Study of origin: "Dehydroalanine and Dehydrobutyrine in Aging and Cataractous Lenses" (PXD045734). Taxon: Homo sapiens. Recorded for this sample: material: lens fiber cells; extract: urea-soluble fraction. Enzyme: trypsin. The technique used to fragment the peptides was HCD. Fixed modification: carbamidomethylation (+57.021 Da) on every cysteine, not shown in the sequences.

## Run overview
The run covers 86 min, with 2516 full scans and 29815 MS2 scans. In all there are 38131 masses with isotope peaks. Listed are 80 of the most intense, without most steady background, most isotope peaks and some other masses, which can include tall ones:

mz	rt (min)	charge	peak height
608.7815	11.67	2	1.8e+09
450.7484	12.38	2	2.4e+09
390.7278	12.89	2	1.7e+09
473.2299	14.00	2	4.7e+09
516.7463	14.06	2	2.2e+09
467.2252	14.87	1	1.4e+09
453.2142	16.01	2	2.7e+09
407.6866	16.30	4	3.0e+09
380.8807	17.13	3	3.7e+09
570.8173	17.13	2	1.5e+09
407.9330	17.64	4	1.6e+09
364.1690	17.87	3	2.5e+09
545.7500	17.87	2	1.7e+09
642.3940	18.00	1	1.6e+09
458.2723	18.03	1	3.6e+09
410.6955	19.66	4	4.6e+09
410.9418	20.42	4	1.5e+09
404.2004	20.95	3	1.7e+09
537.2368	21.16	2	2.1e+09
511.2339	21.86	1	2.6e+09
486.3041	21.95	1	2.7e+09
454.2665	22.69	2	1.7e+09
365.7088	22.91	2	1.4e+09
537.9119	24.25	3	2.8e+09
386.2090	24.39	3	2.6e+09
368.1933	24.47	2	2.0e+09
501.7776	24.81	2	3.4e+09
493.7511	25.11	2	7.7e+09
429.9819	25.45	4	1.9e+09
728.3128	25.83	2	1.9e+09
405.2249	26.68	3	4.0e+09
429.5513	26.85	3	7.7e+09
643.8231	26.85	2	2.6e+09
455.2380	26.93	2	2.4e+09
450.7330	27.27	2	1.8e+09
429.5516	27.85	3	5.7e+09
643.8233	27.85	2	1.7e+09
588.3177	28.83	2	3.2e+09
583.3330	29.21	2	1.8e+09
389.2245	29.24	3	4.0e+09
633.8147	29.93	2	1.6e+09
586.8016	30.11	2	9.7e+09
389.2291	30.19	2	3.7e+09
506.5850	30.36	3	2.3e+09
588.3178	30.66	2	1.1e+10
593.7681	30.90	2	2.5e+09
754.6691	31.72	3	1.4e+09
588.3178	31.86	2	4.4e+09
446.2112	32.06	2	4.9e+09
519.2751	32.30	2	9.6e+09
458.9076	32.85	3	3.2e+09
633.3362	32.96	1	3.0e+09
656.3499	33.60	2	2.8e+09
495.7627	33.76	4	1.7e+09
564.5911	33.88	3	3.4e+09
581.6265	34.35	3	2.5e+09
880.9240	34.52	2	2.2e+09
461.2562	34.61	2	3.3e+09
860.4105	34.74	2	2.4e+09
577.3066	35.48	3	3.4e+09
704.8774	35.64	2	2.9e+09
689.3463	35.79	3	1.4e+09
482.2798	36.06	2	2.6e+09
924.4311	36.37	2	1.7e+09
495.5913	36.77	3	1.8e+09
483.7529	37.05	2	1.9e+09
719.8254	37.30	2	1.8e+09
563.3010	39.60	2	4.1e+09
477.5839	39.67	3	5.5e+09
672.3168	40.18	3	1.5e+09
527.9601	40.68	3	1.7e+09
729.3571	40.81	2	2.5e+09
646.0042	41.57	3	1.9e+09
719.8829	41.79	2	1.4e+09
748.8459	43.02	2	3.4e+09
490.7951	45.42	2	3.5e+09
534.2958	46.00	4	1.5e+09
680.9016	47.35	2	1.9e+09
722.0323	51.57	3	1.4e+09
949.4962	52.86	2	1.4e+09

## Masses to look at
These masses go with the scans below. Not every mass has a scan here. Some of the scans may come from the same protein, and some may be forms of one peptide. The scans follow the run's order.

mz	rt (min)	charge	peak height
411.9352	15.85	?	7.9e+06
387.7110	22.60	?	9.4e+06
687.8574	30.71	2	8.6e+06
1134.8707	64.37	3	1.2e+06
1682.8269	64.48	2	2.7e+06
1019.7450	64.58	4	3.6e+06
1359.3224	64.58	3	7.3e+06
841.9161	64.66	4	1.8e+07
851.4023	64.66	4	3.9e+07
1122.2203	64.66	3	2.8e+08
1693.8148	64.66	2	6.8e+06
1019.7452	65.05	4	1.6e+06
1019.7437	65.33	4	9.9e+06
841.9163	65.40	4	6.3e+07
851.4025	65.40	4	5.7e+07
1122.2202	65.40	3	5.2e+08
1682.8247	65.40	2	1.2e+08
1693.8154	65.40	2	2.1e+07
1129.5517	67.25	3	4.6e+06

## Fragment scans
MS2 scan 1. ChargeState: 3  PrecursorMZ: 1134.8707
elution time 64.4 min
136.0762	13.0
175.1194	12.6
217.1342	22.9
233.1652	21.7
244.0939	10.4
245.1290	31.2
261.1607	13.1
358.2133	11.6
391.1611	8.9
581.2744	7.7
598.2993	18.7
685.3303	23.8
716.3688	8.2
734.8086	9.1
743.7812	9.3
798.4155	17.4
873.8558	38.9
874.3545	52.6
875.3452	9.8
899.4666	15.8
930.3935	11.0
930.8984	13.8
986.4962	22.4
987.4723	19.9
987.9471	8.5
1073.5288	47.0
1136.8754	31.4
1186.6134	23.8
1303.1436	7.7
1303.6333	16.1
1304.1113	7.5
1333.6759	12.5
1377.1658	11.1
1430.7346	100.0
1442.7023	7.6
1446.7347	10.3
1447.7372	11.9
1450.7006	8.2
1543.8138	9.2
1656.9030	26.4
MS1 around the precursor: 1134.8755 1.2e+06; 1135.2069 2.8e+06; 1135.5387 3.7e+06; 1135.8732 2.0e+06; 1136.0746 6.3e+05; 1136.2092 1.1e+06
Sequences that fit: {"LFDQFFGEGLFEYDLLPFLSSTISPYYR plus a potassium ion in place of a proton (+37.956 Da), site not determined": "40%"}
From: Alpha-crystallin A chain (CRYAA, P02489), if the peptide is right
Matched peaks:
mz,ion
175.1194,y1
598.2993,y4
685.3303,y5
798.4155,y6
899.4666,y7
986.4962,y8
1073.5288,y9
1186.6134,y10
1333.6759,y11
1430.7346,y12
1543.8138,y13
1656.9030,y14
261.1607,b2
581.2744,y4-NH3
233.1652,a2
217.1342,int(PF-CO)
244.0939,int(DQ)
245.1290,int(PF)
358.2133,int(LPF)
391.1611,int(FDQ)
136.0762,imm Y

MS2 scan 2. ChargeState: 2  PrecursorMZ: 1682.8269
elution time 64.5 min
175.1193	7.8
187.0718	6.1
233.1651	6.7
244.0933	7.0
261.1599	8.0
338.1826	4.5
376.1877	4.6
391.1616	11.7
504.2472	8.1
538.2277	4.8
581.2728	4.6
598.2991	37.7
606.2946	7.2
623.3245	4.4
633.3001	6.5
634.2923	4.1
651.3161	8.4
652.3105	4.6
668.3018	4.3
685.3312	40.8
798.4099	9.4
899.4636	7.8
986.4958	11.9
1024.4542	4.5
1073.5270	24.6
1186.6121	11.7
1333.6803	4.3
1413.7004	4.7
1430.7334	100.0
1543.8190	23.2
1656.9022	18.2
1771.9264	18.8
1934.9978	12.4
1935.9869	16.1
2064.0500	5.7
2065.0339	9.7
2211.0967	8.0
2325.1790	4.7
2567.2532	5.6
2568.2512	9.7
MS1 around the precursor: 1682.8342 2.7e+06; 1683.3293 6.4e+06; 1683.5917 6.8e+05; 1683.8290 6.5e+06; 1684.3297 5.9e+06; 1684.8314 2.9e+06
Sequences that fit: {"LFDQFFGEGLFEYDLLPFLSSTISPYYR": "99%"}
From: Alpha-crystallin A chain (CRYAA, P02489)
Matched peaks:
mz,ion
175.1193,y1
338.1826,y2
598.2991,y4
685.3312,y5
798.4099,y6
899.4636,y7
986.4958,y8
1073.5270,y9
1186.6121,y10
1333.6803,y11
1430.7334,y12
1543.8190,y13
1656.9022,y14
1771.9264,y15
1934.9978,y16
2064.0500,y17
2211.0967,y18
261.1599,b2
376.1877,b3
504.2472,b4
651.3161,b5
2567.2532,b22
581.2728,y4-NH3
668.3018,y5-NH3
1413.7004,y12-NH3
633.3001,b5-H2O
634.2923,b5-NH3
233.1651,a2
187.0718,int(GE)
244.0933,int(DQ)
391.1616,int(FDQ)
538.2277,int(FDQF)
1935.9869,y16 13C
2568.2512,b22 13C

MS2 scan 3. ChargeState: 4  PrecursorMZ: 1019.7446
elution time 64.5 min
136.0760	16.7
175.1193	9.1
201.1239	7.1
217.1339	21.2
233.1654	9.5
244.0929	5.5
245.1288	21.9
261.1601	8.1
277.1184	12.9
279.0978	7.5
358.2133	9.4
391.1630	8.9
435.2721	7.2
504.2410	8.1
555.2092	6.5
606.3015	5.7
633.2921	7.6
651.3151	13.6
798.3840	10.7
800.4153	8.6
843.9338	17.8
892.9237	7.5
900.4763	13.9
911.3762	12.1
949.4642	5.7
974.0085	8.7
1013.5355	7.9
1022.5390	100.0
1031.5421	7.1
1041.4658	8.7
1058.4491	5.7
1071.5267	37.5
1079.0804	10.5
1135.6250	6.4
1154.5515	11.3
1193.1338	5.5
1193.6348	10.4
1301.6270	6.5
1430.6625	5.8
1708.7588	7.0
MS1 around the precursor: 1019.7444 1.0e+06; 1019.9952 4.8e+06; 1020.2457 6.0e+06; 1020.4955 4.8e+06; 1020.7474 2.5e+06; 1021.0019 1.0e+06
Sequences that fit: {"LFDQFFGEGLFEYDLLPFLSSTIS[Phospho]PYYRQSLFR": "40%", "LFDQFFGEGLFEYDLLPFLSS[Phospho]TISPYYRQSLFR": "25%", "LFDQFFGEGLFEYDLLPFLSST[Phospho]ISPYYRQSLFR": "15%", "LFDQFFGEGLFEYDLLPFLSSTISPYYRQS[Phospho]LFR": "15%"}
Localization is not certain.
From: Alpha-crystallin A chain (CRYAA, P02489)
Matched peaks, taking the likeliest candidate:
mz,ion
175.1193,y1
435.2721,y3
892.9237,y14^2+
949.4642,y15^2+
1071.5267,y17^2+
261.1601,b2
504.2410,b4
651.3151,b5
798.3840,b6
1041.4658,b9
1154.5515,b10
1301.6270,b11
1430.6625,b12
1708.7588,b14
800.4153,y13-H3PO4^2+
843.9338,y14-H3PO4^2+
900.4763,y15-H3PO4^2+
974.0085,y16-H3PO4^2+
1022.5390,y17-H3PO4^2+
1079.0804,y18-H3PO4^2+
1135.6250,y19-H3PO4^2+
1193.1338,y20-H3PO4^2+
233.1654,a2
201.1239,int(LS)
217.1339,int(PF-CO)
244.0929,int(DQ)
245.1288,int(PF)
277.1184,int(FE)
279.0978,int(YD)
358.2133,int(LPF)
391.1630,int(FDQ)
555.2092,int(FEYD)
136.0760,imm Y
1193.6348,y20-H3PO4^2+ 13C

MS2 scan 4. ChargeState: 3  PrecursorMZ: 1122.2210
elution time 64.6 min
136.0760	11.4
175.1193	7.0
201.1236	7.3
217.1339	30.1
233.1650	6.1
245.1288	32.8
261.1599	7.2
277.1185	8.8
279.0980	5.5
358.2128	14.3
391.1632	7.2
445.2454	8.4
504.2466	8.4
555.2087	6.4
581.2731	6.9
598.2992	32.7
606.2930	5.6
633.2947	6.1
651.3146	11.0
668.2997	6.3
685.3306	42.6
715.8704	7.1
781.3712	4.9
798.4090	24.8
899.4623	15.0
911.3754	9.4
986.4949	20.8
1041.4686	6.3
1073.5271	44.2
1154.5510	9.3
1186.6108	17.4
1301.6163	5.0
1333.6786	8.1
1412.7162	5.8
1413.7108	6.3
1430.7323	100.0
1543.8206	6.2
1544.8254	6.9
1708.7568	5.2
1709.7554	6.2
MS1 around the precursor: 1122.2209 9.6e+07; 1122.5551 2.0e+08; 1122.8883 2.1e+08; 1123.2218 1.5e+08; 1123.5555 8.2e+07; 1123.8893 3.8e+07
The same neutral mass as scan 2, in a different charge state and at about the same time. Shared peaks include scan 2's y6, y7, y8, y9, y10, y11, y12 and y13.
Sequences that fit: {"LFDQFFGEGLFEYDLLPFLSSTISPYYR": "99%"}
From: Alpha-crystallin A chain (CRYAA, P02489)
Matched peaks:
mz,ion
175.1193,y1
598.2992,y4
685.3306,y5
798.4090,y6
899.4623,y7
986.4949,y8
1073.5271,y9
1186.6108,y10
1333.6786,y11
1430.7323,y12
715.8704,y12^2+
1543.8206,y13
261.1599,b2
504.2466,b4
651.3146,b5
1041.4686,b9
1154.5510,b10
1301.6163,b11
1708.7568,b14
581.2731,y4-NH3
668.2997,y5-NH3
1412.7162,y12-H2O
1413.7108,y12-NH3
233.1650,a2
201.1236,int(LS)
217.1339,int(PF-CO)
245.1288,int(PF)
277.1185,int(FE)
279.0980,int(YD)
358.2128,int(LPF)
391.1632,int(FDQ)
445.2454,int(PFLS)
555.2087,int(FEYD)
136.0760,imm Y
1544.8254,y13 13C
1709.7554,b14 13C

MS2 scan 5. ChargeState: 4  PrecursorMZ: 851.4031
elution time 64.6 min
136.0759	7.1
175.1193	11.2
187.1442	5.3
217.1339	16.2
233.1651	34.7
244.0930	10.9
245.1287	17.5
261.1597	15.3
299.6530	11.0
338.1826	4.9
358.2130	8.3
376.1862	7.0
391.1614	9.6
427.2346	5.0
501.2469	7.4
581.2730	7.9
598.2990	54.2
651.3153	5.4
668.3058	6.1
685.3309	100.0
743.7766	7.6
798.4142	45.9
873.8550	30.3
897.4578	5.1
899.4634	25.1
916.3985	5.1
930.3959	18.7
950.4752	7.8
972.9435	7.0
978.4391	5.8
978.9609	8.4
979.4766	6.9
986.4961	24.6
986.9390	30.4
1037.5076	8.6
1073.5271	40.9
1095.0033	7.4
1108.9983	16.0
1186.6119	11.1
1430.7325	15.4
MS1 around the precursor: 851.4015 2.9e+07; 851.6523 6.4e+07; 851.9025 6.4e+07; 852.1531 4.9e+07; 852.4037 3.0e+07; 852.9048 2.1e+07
Against scan 4, this peptide measures about 37.94 Da heavier. The peaks in common include that scan's y4, y5, y6, y7, y8, y9, y10 and y12.
Sequences that fit: {"LFDQFFGEGLFEYDLLPFLSSTISPYYR plus a calcium ion in place of two protons (+37.947 Da), site not determined": "90%"}
From: Alpha-crystallin A chain (CRYAA, P02489)
Matched peaks:
mz,ion
175.1193,y1
338.1826,y2
501.2469,y3
598.2990,y4
299.6530,y4^2+
685.3309,y5
798.4142,y6
899.4634,y7
986.4961,y8
1073.5271,y9
1186.6119,y10
1430.7325,y12
261.1597,b2
376.1862,b3
651.3153,b5
581.2730,y4-NH3
668.3058,y5-NH3
233.1651,a2
217.1339,int(PF-CO)
244.0930,int(DQ)
245.1287,int(PF)
358.2130,int(LPF)
391.1614,int(FDQ)
136.0759,imm Y

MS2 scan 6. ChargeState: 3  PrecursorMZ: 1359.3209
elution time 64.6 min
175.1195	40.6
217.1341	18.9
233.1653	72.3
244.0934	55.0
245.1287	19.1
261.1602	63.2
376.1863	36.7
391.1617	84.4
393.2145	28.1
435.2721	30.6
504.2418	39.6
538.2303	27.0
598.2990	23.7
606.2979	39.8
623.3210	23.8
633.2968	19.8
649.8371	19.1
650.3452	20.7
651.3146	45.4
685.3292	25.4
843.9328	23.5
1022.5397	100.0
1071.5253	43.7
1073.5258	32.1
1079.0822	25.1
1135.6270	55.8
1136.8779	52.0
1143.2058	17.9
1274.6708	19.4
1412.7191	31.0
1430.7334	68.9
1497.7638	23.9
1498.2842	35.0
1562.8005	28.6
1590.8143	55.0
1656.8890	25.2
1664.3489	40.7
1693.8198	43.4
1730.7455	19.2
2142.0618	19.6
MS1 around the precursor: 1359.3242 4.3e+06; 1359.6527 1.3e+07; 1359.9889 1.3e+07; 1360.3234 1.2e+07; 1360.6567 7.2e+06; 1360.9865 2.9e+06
Compared with scan 4, this peptide measures about 711.30 Da heavier. Shared peaks include scan 4's b2, b4, b5 and y1. Shifted by that mass, divided by the ion's charge: scan 4's y12 to 2142.0618 (y17 here), y12^2+ to 1071.5253 (y17^2+ here).
Sequences that fit: {"LFDQFFGEGLFEYDLLPFLSSTIS[Phospho]PYYRQSLFR": "65%", "LFDQFFGEGLFEYDLLPFLSSTISPYYRQS[Phospho]LFR": "20%"}
Localization is not certain.
From: Alpha-crystallin A chain (CRYAA, P02489)
Matched peaks, taking the likeliest candidate:
mz,ion
175.1195,y1
435.2721,y3
2142.0618,y17
1071.5253,y17^2+
261.1602,b2
376.1863,b3
504.2418,b4
651.3146,b5
649.8371,y10-H3PO4^2+
843.9328,y14-H3PO4^2+
1022.5397,y17-H3PO4^2+
1079.0822,y18-H3PO4^2+
1135.6270,y19-H3PO4^2+
1274.6708,y21-H3PO4^2+
1412.7191,y23-H3PO4^2+
1497.7638,y25-H3PO4^2+
1590.8143,y27-H3PO4^2+
1664.3489,y28-H3PO4^2+
233.1653,a2
623.3210,a5
217.1341,int(PF-CO)
244.0934,int(DQ)
245.1287,int(PF)
391.1617,int(FDQ)
538.2303,int(FDQF)

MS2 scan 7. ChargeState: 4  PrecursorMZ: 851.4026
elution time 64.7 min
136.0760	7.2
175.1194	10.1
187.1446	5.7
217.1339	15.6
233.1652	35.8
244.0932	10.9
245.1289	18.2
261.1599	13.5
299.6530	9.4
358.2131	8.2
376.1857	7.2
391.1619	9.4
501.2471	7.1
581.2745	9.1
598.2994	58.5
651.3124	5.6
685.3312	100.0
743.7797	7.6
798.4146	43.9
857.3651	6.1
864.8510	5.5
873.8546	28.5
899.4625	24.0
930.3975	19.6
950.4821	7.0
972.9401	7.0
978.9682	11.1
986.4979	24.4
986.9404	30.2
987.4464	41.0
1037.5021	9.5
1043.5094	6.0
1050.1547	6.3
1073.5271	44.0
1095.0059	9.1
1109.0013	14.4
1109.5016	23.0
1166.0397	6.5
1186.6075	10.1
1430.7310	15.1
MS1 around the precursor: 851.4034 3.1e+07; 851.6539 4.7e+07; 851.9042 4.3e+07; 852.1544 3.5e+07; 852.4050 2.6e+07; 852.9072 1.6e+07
Sequences that fit: {"LFDQFFGEGLFEYDLLPFLSSTISPYYR with a calcium ion in place of two protons (+37.947 Da) (unlocalised)": "40%"}
From: Alpha-crystallin A chain (CRYAA, P02489), if the peptide is right
Matched peaks:
mz,ion
175.1194,y1
501.2471,y3
598.2994,y4
299.6530,y4^2+
685.3312,y5
798.4146,y6
899.4625,y7
986.4979,y8
1073.5271,y9
1186.6075,y10
1430.7310,y12
261.1599,b2
376.1857,b3
651.3124,b5
581.2745,y4-NH3
233.1652,a2
217.1339,int(PF-CO)
244.0932,int(DQ)
245.1289,int(PF)
358.2131,int(LPF)
391.1619,int(FDQ)
136.0760,imm Y

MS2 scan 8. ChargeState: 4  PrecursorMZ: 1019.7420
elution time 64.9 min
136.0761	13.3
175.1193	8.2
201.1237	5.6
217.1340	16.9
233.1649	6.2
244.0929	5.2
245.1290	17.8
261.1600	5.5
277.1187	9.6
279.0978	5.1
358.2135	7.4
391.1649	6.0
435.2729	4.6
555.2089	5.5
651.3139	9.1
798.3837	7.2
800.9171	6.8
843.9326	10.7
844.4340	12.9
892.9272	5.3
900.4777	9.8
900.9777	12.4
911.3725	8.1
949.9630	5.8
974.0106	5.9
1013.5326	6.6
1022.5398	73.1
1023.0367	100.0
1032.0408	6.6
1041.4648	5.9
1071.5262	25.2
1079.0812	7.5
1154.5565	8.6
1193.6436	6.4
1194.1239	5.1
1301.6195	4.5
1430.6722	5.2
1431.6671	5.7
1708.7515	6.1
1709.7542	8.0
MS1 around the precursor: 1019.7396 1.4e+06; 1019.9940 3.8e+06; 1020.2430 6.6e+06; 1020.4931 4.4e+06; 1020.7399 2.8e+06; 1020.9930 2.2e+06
Sequences that fit: {"LFDQFFGEGLFEYDLLPFLSSTIS[Phospho]PYYRQSLFR": "35%", "LFDQFFGEGLFEYDLLPFLS[Phospho]STISPYYRQSLFR": "20%", "LFDQFFGEGLFEYDLLPFLSS[Phospho]TISPYYRQSLFR": "15%", "LFDQFFGEGLFEYDLLPFLSSTISPYYRQS[Phospho]LFR": "10%"}
Localization is not certain.
From: Alpha-crystallin A chain (CRYAA, P02489), if the peptide is right
Matched peaks, taking the likeliest candidate:
mz,ion
175.1193,y1
435.2729,y3
892.9272,y14^2+
1071.5262,y17^2+
261.1600,b2
651.3139,b5
798.3837,b6
1041.4648,b9
1154.5565,b10
1301.6195,b11
1430.6722,b12
1708.7515,b14
843.9326,y14-H3PO4^2+
900.4777,y15-H3PO4^2+
974.0106,y16-H3PO4^2+
1022.5398,y17-H3PO4^2+
1079.0812,y18-H3PO4^2+
233.1649,a2
201.1237,int(LS)
217.1340,int(PF-CO)
244.0929,int(DQ)
245.1290,int(PF)
277.1187,int(FE)
279.0978,int(YD)
358.2135,int(LPF)
391.1649,int(FDQ)
555.2089,int(FEYD)
136.0761,imm Y
844.4340,y14-H3PO4^2+ 13C
900.9777,y15-H3PO4^2+ 13C
1023.0367,y17-H3PO4^2+ 13C
1431.6671,b12 13C
1709.7542,b14 13C

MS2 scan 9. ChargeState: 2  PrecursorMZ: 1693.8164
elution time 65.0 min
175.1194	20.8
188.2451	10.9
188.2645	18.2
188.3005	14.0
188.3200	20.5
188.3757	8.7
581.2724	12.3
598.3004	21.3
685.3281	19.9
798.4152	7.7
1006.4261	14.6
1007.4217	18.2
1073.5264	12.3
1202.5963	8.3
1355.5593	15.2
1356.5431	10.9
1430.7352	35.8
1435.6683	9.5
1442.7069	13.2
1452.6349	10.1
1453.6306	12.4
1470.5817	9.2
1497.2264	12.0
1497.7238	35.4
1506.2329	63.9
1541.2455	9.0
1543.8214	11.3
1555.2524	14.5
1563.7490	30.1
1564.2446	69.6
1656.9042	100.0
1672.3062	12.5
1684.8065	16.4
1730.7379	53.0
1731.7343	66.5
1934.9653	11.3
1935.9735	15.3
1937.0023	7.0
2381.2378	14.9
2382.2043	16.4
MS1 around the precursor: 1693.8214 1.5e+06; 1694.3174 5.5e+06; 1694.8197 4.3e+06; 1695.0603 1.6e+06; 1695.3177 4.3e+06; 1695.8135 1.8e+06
Sequences that fit: {"LFDQFFGEGLFEYDLLPFLSSTISPYYR with a sodium ion in place of a proton (+21.982 Da); the site is not settled": "40%"}
From: Alpha-crystallin A chain (CRYAA, P02489), if the peptide is right
Matched peaks:
mz,ion
175.1194,y1
598.3004,y4
685.3281,y5
798.4152,y6
1073.5264,y9
1430.7352,y12
1543.8214,y13
1656.9042,y14
2381.2378,y20
1563.7490,y26^2+
1006.4261,b8
1452.6349,b12
1730.7379,b14
581.2724,y4-NH3
1684.8065,prec-H2O^2+
1007.4217,b8 13C
1453.6306,b12 13C
1564.2446,y26^2+ 13C
1731.7343,b14 13C

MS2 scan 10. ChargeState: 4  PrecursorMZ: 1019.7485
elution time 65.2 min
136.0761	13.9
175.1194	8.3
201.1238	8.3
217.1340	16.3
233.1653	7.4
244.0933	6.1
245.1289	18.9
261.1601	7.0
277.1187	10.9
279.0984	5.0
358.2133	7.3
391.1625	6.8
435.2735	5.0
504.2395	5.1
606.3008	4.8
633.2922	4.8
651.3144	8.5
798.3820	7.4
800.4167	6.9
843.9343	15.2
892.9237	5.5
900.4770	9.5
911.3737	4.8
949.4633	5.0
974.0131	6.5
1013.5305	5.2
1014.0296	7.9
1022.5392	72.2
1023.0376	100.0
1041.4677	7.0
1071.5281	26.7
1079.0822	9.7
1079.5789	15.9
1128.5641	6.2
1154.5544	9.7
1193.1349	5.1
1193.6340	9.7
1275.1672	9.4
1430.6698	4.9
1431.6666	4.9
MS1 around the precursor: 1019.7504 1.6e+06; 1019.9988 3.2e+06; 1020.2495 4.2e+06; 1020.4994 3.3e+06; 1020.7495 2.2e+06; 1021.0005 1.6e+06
Sequences that fit: {"LFDQFFGEGLFEYDLLPFLSSTIS[Phospho]PYYRQSLFR": "35%", "LFDQFFGEGLFEYDLLPFLSS[Phospho]TISPYYRQSLFR": "25%", "LFDQFFGEGLFEYDLLPFLSST[Phospho]ISPYYRQSLFR": "15%", "LFDQFFGEGLFEYDLLPFLSSTISPYYRQS[Phospho]LFR": "10%"}
Localization is not certain.
From: Alpha-crystallin A chain (CRYAA, P02489)
Matched peaks, taking the likeliest candidate:
mz,ion
175.1194,y1
435.2735,y3
892.9237,y14^2+
949.4633,y15^2+
1071.5281,y17^2+
261.1601,b2
651.3144,b5
798.3820,b6
1041.4677,b9
1154.5544,b10
1430.6698,b12
800.4167,y13-H3PO4^2+
843.9343,y14-H3PO4^2+
900.4770,y15-H3PO4^2+
974.0131,y16-H3PO4^2+
1022.5392,y17-H3PO4^2+
1079.0822,y18-H3PO4^2+
1193.1349,y20-H3PO4^2+
233.1653,a2
201.1238,int(LS)
217.1340,int(PF-CO)
244.0933,int(DQ)
245.1289,int(PF)
277.1187,int(FE)
279.0984,int(YD)
358.2133,int(LPF)
391.1625,int(FDQ)
136.0761,imm Y
1023.0376,y17-H3PO4^2+ 13C
1079.5789,y18-H3PO4^2+ 13C
1193.6340,y20-H3PO4^2+ 13C
1431.6666,b12 13C

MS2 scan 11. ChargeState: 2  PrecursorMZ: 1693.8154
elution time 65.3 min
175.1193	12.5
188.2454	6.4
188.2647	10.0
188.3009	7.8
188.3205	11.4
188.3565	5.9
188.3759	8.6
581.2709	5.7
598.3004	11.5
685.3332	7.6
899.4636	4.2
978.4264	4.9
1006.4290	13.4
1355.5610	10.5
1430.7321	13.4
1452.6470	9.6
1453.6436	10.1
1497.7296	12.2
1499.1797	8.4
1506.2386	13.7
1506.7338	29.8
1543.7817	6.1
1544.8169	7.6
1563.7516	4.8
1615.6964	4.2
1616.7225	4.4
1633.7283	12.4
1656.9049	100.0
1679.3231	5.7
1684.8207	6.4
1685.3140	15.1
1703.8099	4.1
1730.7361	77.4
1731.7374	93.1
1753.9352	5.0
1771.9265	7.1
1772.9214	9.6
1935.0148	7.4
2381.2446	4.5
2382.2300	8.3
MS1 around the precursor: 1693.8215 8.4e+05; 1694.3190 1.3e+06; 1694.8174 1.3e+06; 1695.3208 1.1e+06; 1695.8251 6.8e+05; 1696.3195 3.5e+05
Sequences that fit: {"LFDQFFGEGLFEYDLLPFLSSTISPYYR with a sodium ion in place of a proton (+21.982 Da) (unlocalised)": "40%"}
From: Alpha-crystallin A chain (CRYAA, P02489), if the peptide is right
Matched peaks:
mz,ion
175.1193,y1
598.3004,y4
685.3332,y5
899.4636,y7
1430.7321,y12
1656.9049,y14
1771.9265,y15
1563.7516,y26^2+
1006.4290,b8
1452.6470,b12
1615.6964,b13
1730.7361,b14
581.2709,y4-NH3
1753.9352,y15-H2O
1684.8207,prec-H2O^2+
1685.3140,prec-NH3^2+
1453.6436,b12 13C
1731.7374,b14 13C
1772.9214,y15 13C

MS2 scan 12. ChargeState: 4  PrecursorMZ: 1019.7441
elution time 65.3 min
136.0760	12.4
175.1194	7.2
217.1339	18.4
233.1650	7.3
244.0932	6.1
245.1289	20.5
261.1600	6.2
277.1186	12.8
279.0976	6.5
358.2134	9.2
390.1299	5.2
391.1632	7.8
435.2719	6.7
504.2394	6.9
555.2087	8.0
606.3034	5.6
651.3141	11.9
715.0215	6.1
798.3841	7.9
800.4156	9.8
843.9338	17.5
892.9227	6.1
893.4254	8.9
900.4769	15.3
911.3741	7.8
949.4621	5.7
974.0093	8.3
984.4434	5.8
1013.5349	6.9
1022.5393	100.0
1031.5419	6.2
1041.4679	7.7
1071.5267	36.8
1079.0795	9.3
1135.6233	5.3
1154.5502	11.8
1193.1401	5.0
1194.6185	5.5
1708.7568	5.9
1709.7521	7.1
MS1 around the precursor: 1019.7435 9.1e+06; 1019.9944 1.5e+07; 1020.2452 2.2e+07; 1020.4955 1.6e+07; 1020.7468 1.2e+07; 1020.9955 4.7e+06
Sequences that fit: {"LFDQFFGEGLFEYDLLPFLSSTIS[Phospho]PYYRQSLFR": "40%", "LFDQFFGEGLFEYDLLPFLSS[Phospho]TISPYYRQSLFR": "25%", "LFDQFFGEGLFEYDLLPFLSST[Phospho]ISPYYRQSLFR": "15%", "LFDQFFGEGLFEYDLLPFLSSTISPYYRQS[Phospho]LFR": "15%"}
Localization is not certain.
From: Alpha-crystallin A chain (CRYAA, P02489)
Matched peaks, taking the likeliest candidate:
mz,ion
175.1194,y1
435.2719,y3
892.9227,y14^2+
949.4621,y15^2+
1071.5267,y17^2+
261.1600,b2
651.3141,b5
798.3841,b6
984.4434,b8
1041.4679,b9
1154.5502,b10
1708.7568,b14
800.4156,y13-H3PO4^2+
843.9338,y14-H3PO4^2+
900.4769,y15-H3PO4^2+
974.0093,y16-H3PO4^2+
1022.5393,y17-H3PO4^2+
1079.0795,y18-H3PO4^2+
1135.6233,y19-H3PO4^2+
1193.1401,y20-H3PO4^2+
233.1650,a2
217.1339,int(PF-CO)
244.0932,int(DQ)
245.1289,int(PF)
277.1186,int(FE)
279.0976,int(YD)
358.2134,int(LPF)
391.1632,int(FDQ)
555.2087,int(FEYD)
136.0760,imm Y
893.4254,y14^2+ 13C
1709.7521,b14 13C

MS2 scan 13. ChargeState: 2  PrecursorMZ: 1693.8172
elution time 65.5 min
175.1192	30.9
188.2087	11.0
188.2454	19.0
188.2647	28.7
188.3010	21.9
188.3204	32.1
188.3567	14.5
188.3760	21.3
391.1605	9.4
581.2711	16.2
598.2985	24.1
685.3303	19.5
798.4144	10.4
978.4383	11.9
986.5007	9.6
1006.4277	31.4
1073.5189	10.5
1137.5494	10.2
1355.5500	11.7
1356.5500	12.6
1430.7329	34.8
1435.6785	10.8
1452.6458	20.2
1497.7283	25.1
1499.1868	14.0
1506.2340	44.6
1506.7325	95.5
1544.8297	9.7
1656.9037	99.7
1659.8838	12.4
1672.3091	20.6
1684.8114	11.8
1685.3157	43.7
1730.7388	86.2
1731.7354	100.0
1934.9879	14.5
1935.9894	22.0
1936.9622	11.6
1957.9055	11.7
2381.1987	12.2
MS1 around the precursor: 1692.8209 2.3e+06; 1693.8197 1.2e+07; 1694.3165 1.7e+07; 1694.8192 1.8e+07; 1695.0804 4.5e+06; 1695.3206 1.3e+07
Sequences that fit: {"LFDQFFGEGLFEYDLLPFLSSTISPYYR + a sodium ion in place of a proton (+21.982 Da) (site open)": "40%"}
From: Alpha-crystallin A chain (CRYAA, P02489), if the peptide is right
Matched peaks:
mz,ion
175.1192,y1
598.2985,y4
685.3303,y5
798.4144,y6
986.5007,y8
1073.5189,y9
1430.7329,y12
1656.9037,y14
1934.9879,y16
2381.1987,y20
1506.2340,y25^2+
1006.4277,b8
1452.6458,b12
1730.7388,b14
581.2711,y4-NH3
1497.7283,y25-NH3^2+
978.4383,a8
1684.8114,prec-H2O^2+
1685.3157,prec-NH3^2+
391.1605,int(FDQ)
1506.7325,y25^2+ 13C
1731.7354,b14 13C
1935.9894,y16 13C

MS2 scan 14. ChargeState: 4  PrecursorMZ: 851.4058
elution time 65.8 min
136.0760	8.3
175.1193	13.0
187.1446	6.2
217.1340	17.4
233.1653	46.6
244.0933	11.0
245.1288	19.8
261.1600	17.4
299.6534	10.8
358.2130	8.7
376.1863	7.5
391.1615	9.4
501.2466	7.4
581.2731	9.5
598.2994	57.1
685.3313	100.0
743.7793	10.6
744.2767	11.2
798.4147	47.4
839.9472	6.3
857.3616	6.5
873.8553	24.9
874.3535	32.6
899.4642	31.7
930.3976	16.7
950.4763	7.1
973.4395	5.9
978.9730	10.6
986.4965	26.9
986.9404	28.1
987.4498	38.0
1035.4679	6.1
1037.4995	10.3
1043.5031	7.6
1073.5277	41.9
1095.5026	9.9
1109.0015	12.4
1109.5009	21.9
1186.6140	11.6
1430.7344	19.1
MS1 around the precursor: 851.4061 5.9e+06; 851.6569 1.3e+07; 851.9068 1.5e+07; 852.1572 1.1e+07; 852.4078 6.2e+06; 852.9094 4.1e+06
Sequences that fit: {"LFDQFFGEGLFEYDLLPFLSSTISPYYR and a potassium ion in place of a proton (+37.956 Da), position not fixed by the fragments": "40%"}
From: Alpha-crystallin A chain (CRYAA, P02489), if the peptide is right
Matched peaks:
mz,ion
175.1193,y1
501.2466,y3
598.2994,y4
299.6534,y4^2+
685.3313,y5
798.4147,y6
899.4642,y7
986.4965,y8
1073.5277,y9
1186.6140,y10
1430.7344,y12
261.1600,b2
376.1863,b3
581.2731,y4-NH3
233.1653,a2
217.1340,int(PF-CO)
244.0933,int(DQ)
245.1288,int(PF)
358.2130,int(LPF)
391.1615,int(FDQ)
136.0760,imm Y

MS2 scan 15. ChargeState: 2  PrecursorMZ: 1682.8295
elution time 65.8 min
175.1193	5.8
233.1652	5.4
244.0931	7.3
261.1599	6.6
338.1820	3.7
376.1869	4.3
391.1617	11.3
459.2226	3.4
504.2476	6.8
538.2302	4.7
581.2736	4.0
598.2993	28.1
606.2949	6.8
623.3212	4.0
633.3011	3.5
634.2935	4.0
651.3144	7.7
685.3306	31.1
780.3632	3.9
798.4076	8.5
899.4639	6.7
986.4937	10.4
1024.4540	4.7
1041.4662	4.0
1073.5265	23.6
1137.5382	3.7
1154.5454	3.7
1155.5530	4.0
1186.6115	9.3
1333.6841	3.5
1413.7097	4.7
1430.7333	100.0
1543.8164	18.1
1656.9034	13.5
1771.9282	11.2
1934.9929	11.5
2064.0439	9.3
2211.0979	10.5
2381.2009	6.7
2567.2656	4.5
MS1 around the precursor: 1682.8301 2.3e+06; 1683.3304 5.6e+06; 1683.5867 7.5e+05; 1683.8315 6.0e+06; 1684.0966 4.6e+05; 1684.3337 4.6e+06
The same neutral mass as scan 4, in a different charge state. Shared peaks include scan 4's y6, y7, y8, y9, y10, y11, y12 and y13.
Sequences that fit: {"LFDQFFGEGLFEYDLLPFLSSTISPYYR": "99%"}
From: Alpha-crystallin A chain (CRYAA, P02489)
Matched peaks:
mz,ion
175.1193,y1
338.1820,y2
598.2993,y4
685.3306,y5
798.4076,y6
899.4639,y7
986.4937,y8
1073.5265,y9
1186.6115,y10
1333.6841,y11
1430.7333,y12
1543.8164,y13
1656.9034,y14
1771.9282,y15
1934.9929,y16
2064.0439,y17
2211.0979,y18
2381.2009,y20
261.1599,b2
376.1869,b3
504.2476,b4
651.3144,b5
1041.4662,b9
1154.5454,b10
581.2736,y4-NH3
1413.7097,y12-NH3
633.3011,b5-H2O
634.2935,b5-NH3
233.1652,a2
623.3212,a5
244.0931,int(DQ)
391.1617,int(FDQ)
538.2302,int(FDQF)
1155.5530,b10 13C

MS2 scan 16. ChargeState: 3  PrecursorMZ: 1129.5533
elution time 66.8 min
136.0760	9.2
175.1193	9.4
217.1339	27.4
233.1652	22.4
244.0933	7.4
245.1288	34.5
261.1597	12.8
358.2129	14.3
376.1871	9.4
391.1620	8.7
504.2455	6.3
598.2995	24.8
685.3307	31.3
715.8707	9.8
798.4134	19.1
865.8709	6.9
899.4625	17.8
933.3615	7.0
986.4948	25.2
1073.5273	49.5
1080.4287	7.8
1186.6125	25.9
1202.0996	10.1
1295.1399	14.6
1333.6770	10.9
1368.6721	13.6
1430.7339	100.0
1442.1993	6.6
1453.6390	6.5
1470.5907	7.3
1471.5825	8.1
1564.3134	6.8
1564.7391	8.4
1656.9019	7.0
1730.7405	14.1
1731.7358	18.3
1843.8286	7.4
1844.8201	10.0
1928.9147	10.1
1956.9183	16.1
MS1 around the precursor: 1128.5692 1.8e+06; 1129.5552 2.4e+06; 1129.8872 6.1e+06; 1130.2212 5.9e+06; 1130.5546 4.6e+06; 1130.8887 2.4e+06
Against scan 15, this peptide measures about 21.99 Da heavier. Recurring here: that scan's y6, y7, y8, y9, y10, y11, y12 and y14.
Sequences that fit: {"LFDQFFGEGLFEYDLLPFLSSTISPYYR with a sodium ion in place of a proton (+21.982 Da); the site is not settled": "90%"}
From: Alpha-crystallin A chain (CRYAA, P02489)
Matched peaks:
mz,ion
175.1193,y1
598.2995,y4
685.3307,y5
798.4134,y6
899.4625,y7
986.4948,y8
1073.5273,y9
1186.6125,y10
1333.6770,y11
1430.7339,y12
715.8707,y12^2+
1656.9019,y14
1202.0996,y20^2+
1295.1399,y22^2+
1368.6721,y23^2+
1442.1993,y24^2+
261.1597,b2
376.1871,b3
504.2455,b4
1730.7405,b14
1843.8286,b15
1956.9183,b16
233.1652,a2
1928.9147,a16
217.1339,int(PF-CO)
244.0933,int(DQ)
245.1288,int(PF)
358.2129,int(LPF)
391.1620,int(FDQ)
136.0760,imm Y
1731.7358,b14 13C
1844.8201,b15 13C

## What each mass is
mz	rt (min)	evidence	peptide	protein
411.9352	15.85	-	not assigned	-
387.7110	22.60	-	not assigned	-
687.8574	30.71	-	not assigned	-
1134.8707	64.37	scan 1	LFDQFFGEGLFEYDLLPFLSSTISPYYR, carrying a potassium ion in place of a proton (+37.956 Da) at an undetermined site (only a guess)	CRYAA, if the peptide is right
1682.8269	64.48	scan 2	LFDQFFGEGLFEYDLLPFLSSTISPYYR	CRYAA
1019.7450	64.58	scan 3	LFDQFFGEGLFEYDLLPFLSSTIS[Phospho]PYYRQSLFR (site uncertain)	CRYAA
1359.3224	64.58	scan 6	LFDQFFGEGLFEYDLLPFLSSTIS[Phospho]PYYRQSLFR (site uncertain)	CRYAA
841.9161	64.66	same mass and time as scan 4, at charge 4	LFDQFFGEGLFEYDLLPFLSSTISPYYR	CRYAA
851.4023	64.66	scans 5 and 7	LFDQFFGEGLFEYDLLPFLSSTISPYYR with a calcium ion in place of two protons (+37.947 Da) (unlocalised)	CRYAA
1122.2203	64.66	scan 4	LFDQFFGEGLFEYDLLPFLSSTISPYYR	CRYAA
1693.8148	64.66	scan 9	LFDQFFGEGLFEYDLLPFLSSTISPYYR with a sodium ion in place of a proton (+21.982 Da); the site is not settled (only a guess)	CRYAA, if the peptide is right
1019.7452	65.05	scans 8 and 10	LFDQFFGEGLFEYDLLPFLSSTIS[Phospho]PYYRQSLFR (site uncertain)	CRYAA
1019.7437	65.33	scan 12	LFDQFFGEGLFEYDLLPFLSSTIS[Phospho]PYYRQSLFR (site uncertain)	CRYAA
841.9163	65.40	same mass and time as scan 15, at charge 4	LFDQFFGEGLFEYDLLPFLSSTISPYYR	CRYAA
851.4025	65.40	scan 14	LFDQFFGEGLFEYDLLPFLSSTISPYYR plus a potassium ion in place of a proton (+37.956 Da), site not determined (only a guess)	CRYAA, if the peptide is right
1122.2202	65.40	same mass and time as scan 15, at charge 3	LFDQFFGEGLFEYDLLPFLSSTISPYYR	CRYAA
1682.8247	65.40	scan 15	LFDQFFGEGLFEYDLLPFLSSTISPYYR	CRYAA
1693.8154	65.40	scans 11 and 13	LFDQFFGEGLFEYDLLPFLSSTISPYYR with a sodium ion in place of a proton (+21.982 Da); the site is not settled (only a guess)	CRYAA, if the peptide is right
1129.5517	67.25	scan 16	LFDQFFGEGLFEYDLLPFLSSTISPYYR with a sodium ion in place of a proton (+21.982 Da) (unlocalised)	CRYAA

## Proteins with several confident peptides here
- Scans 2, 3, 4, 5, 6, 10, 12, 15 and 16: 2 peptides of Alpha-crystallin A chain (CRYAA, P02489). These scans cover residues 22-54 of its 173 residues. Scans 1, 7, 8, 9, 11, 13 and 14 may belong here too.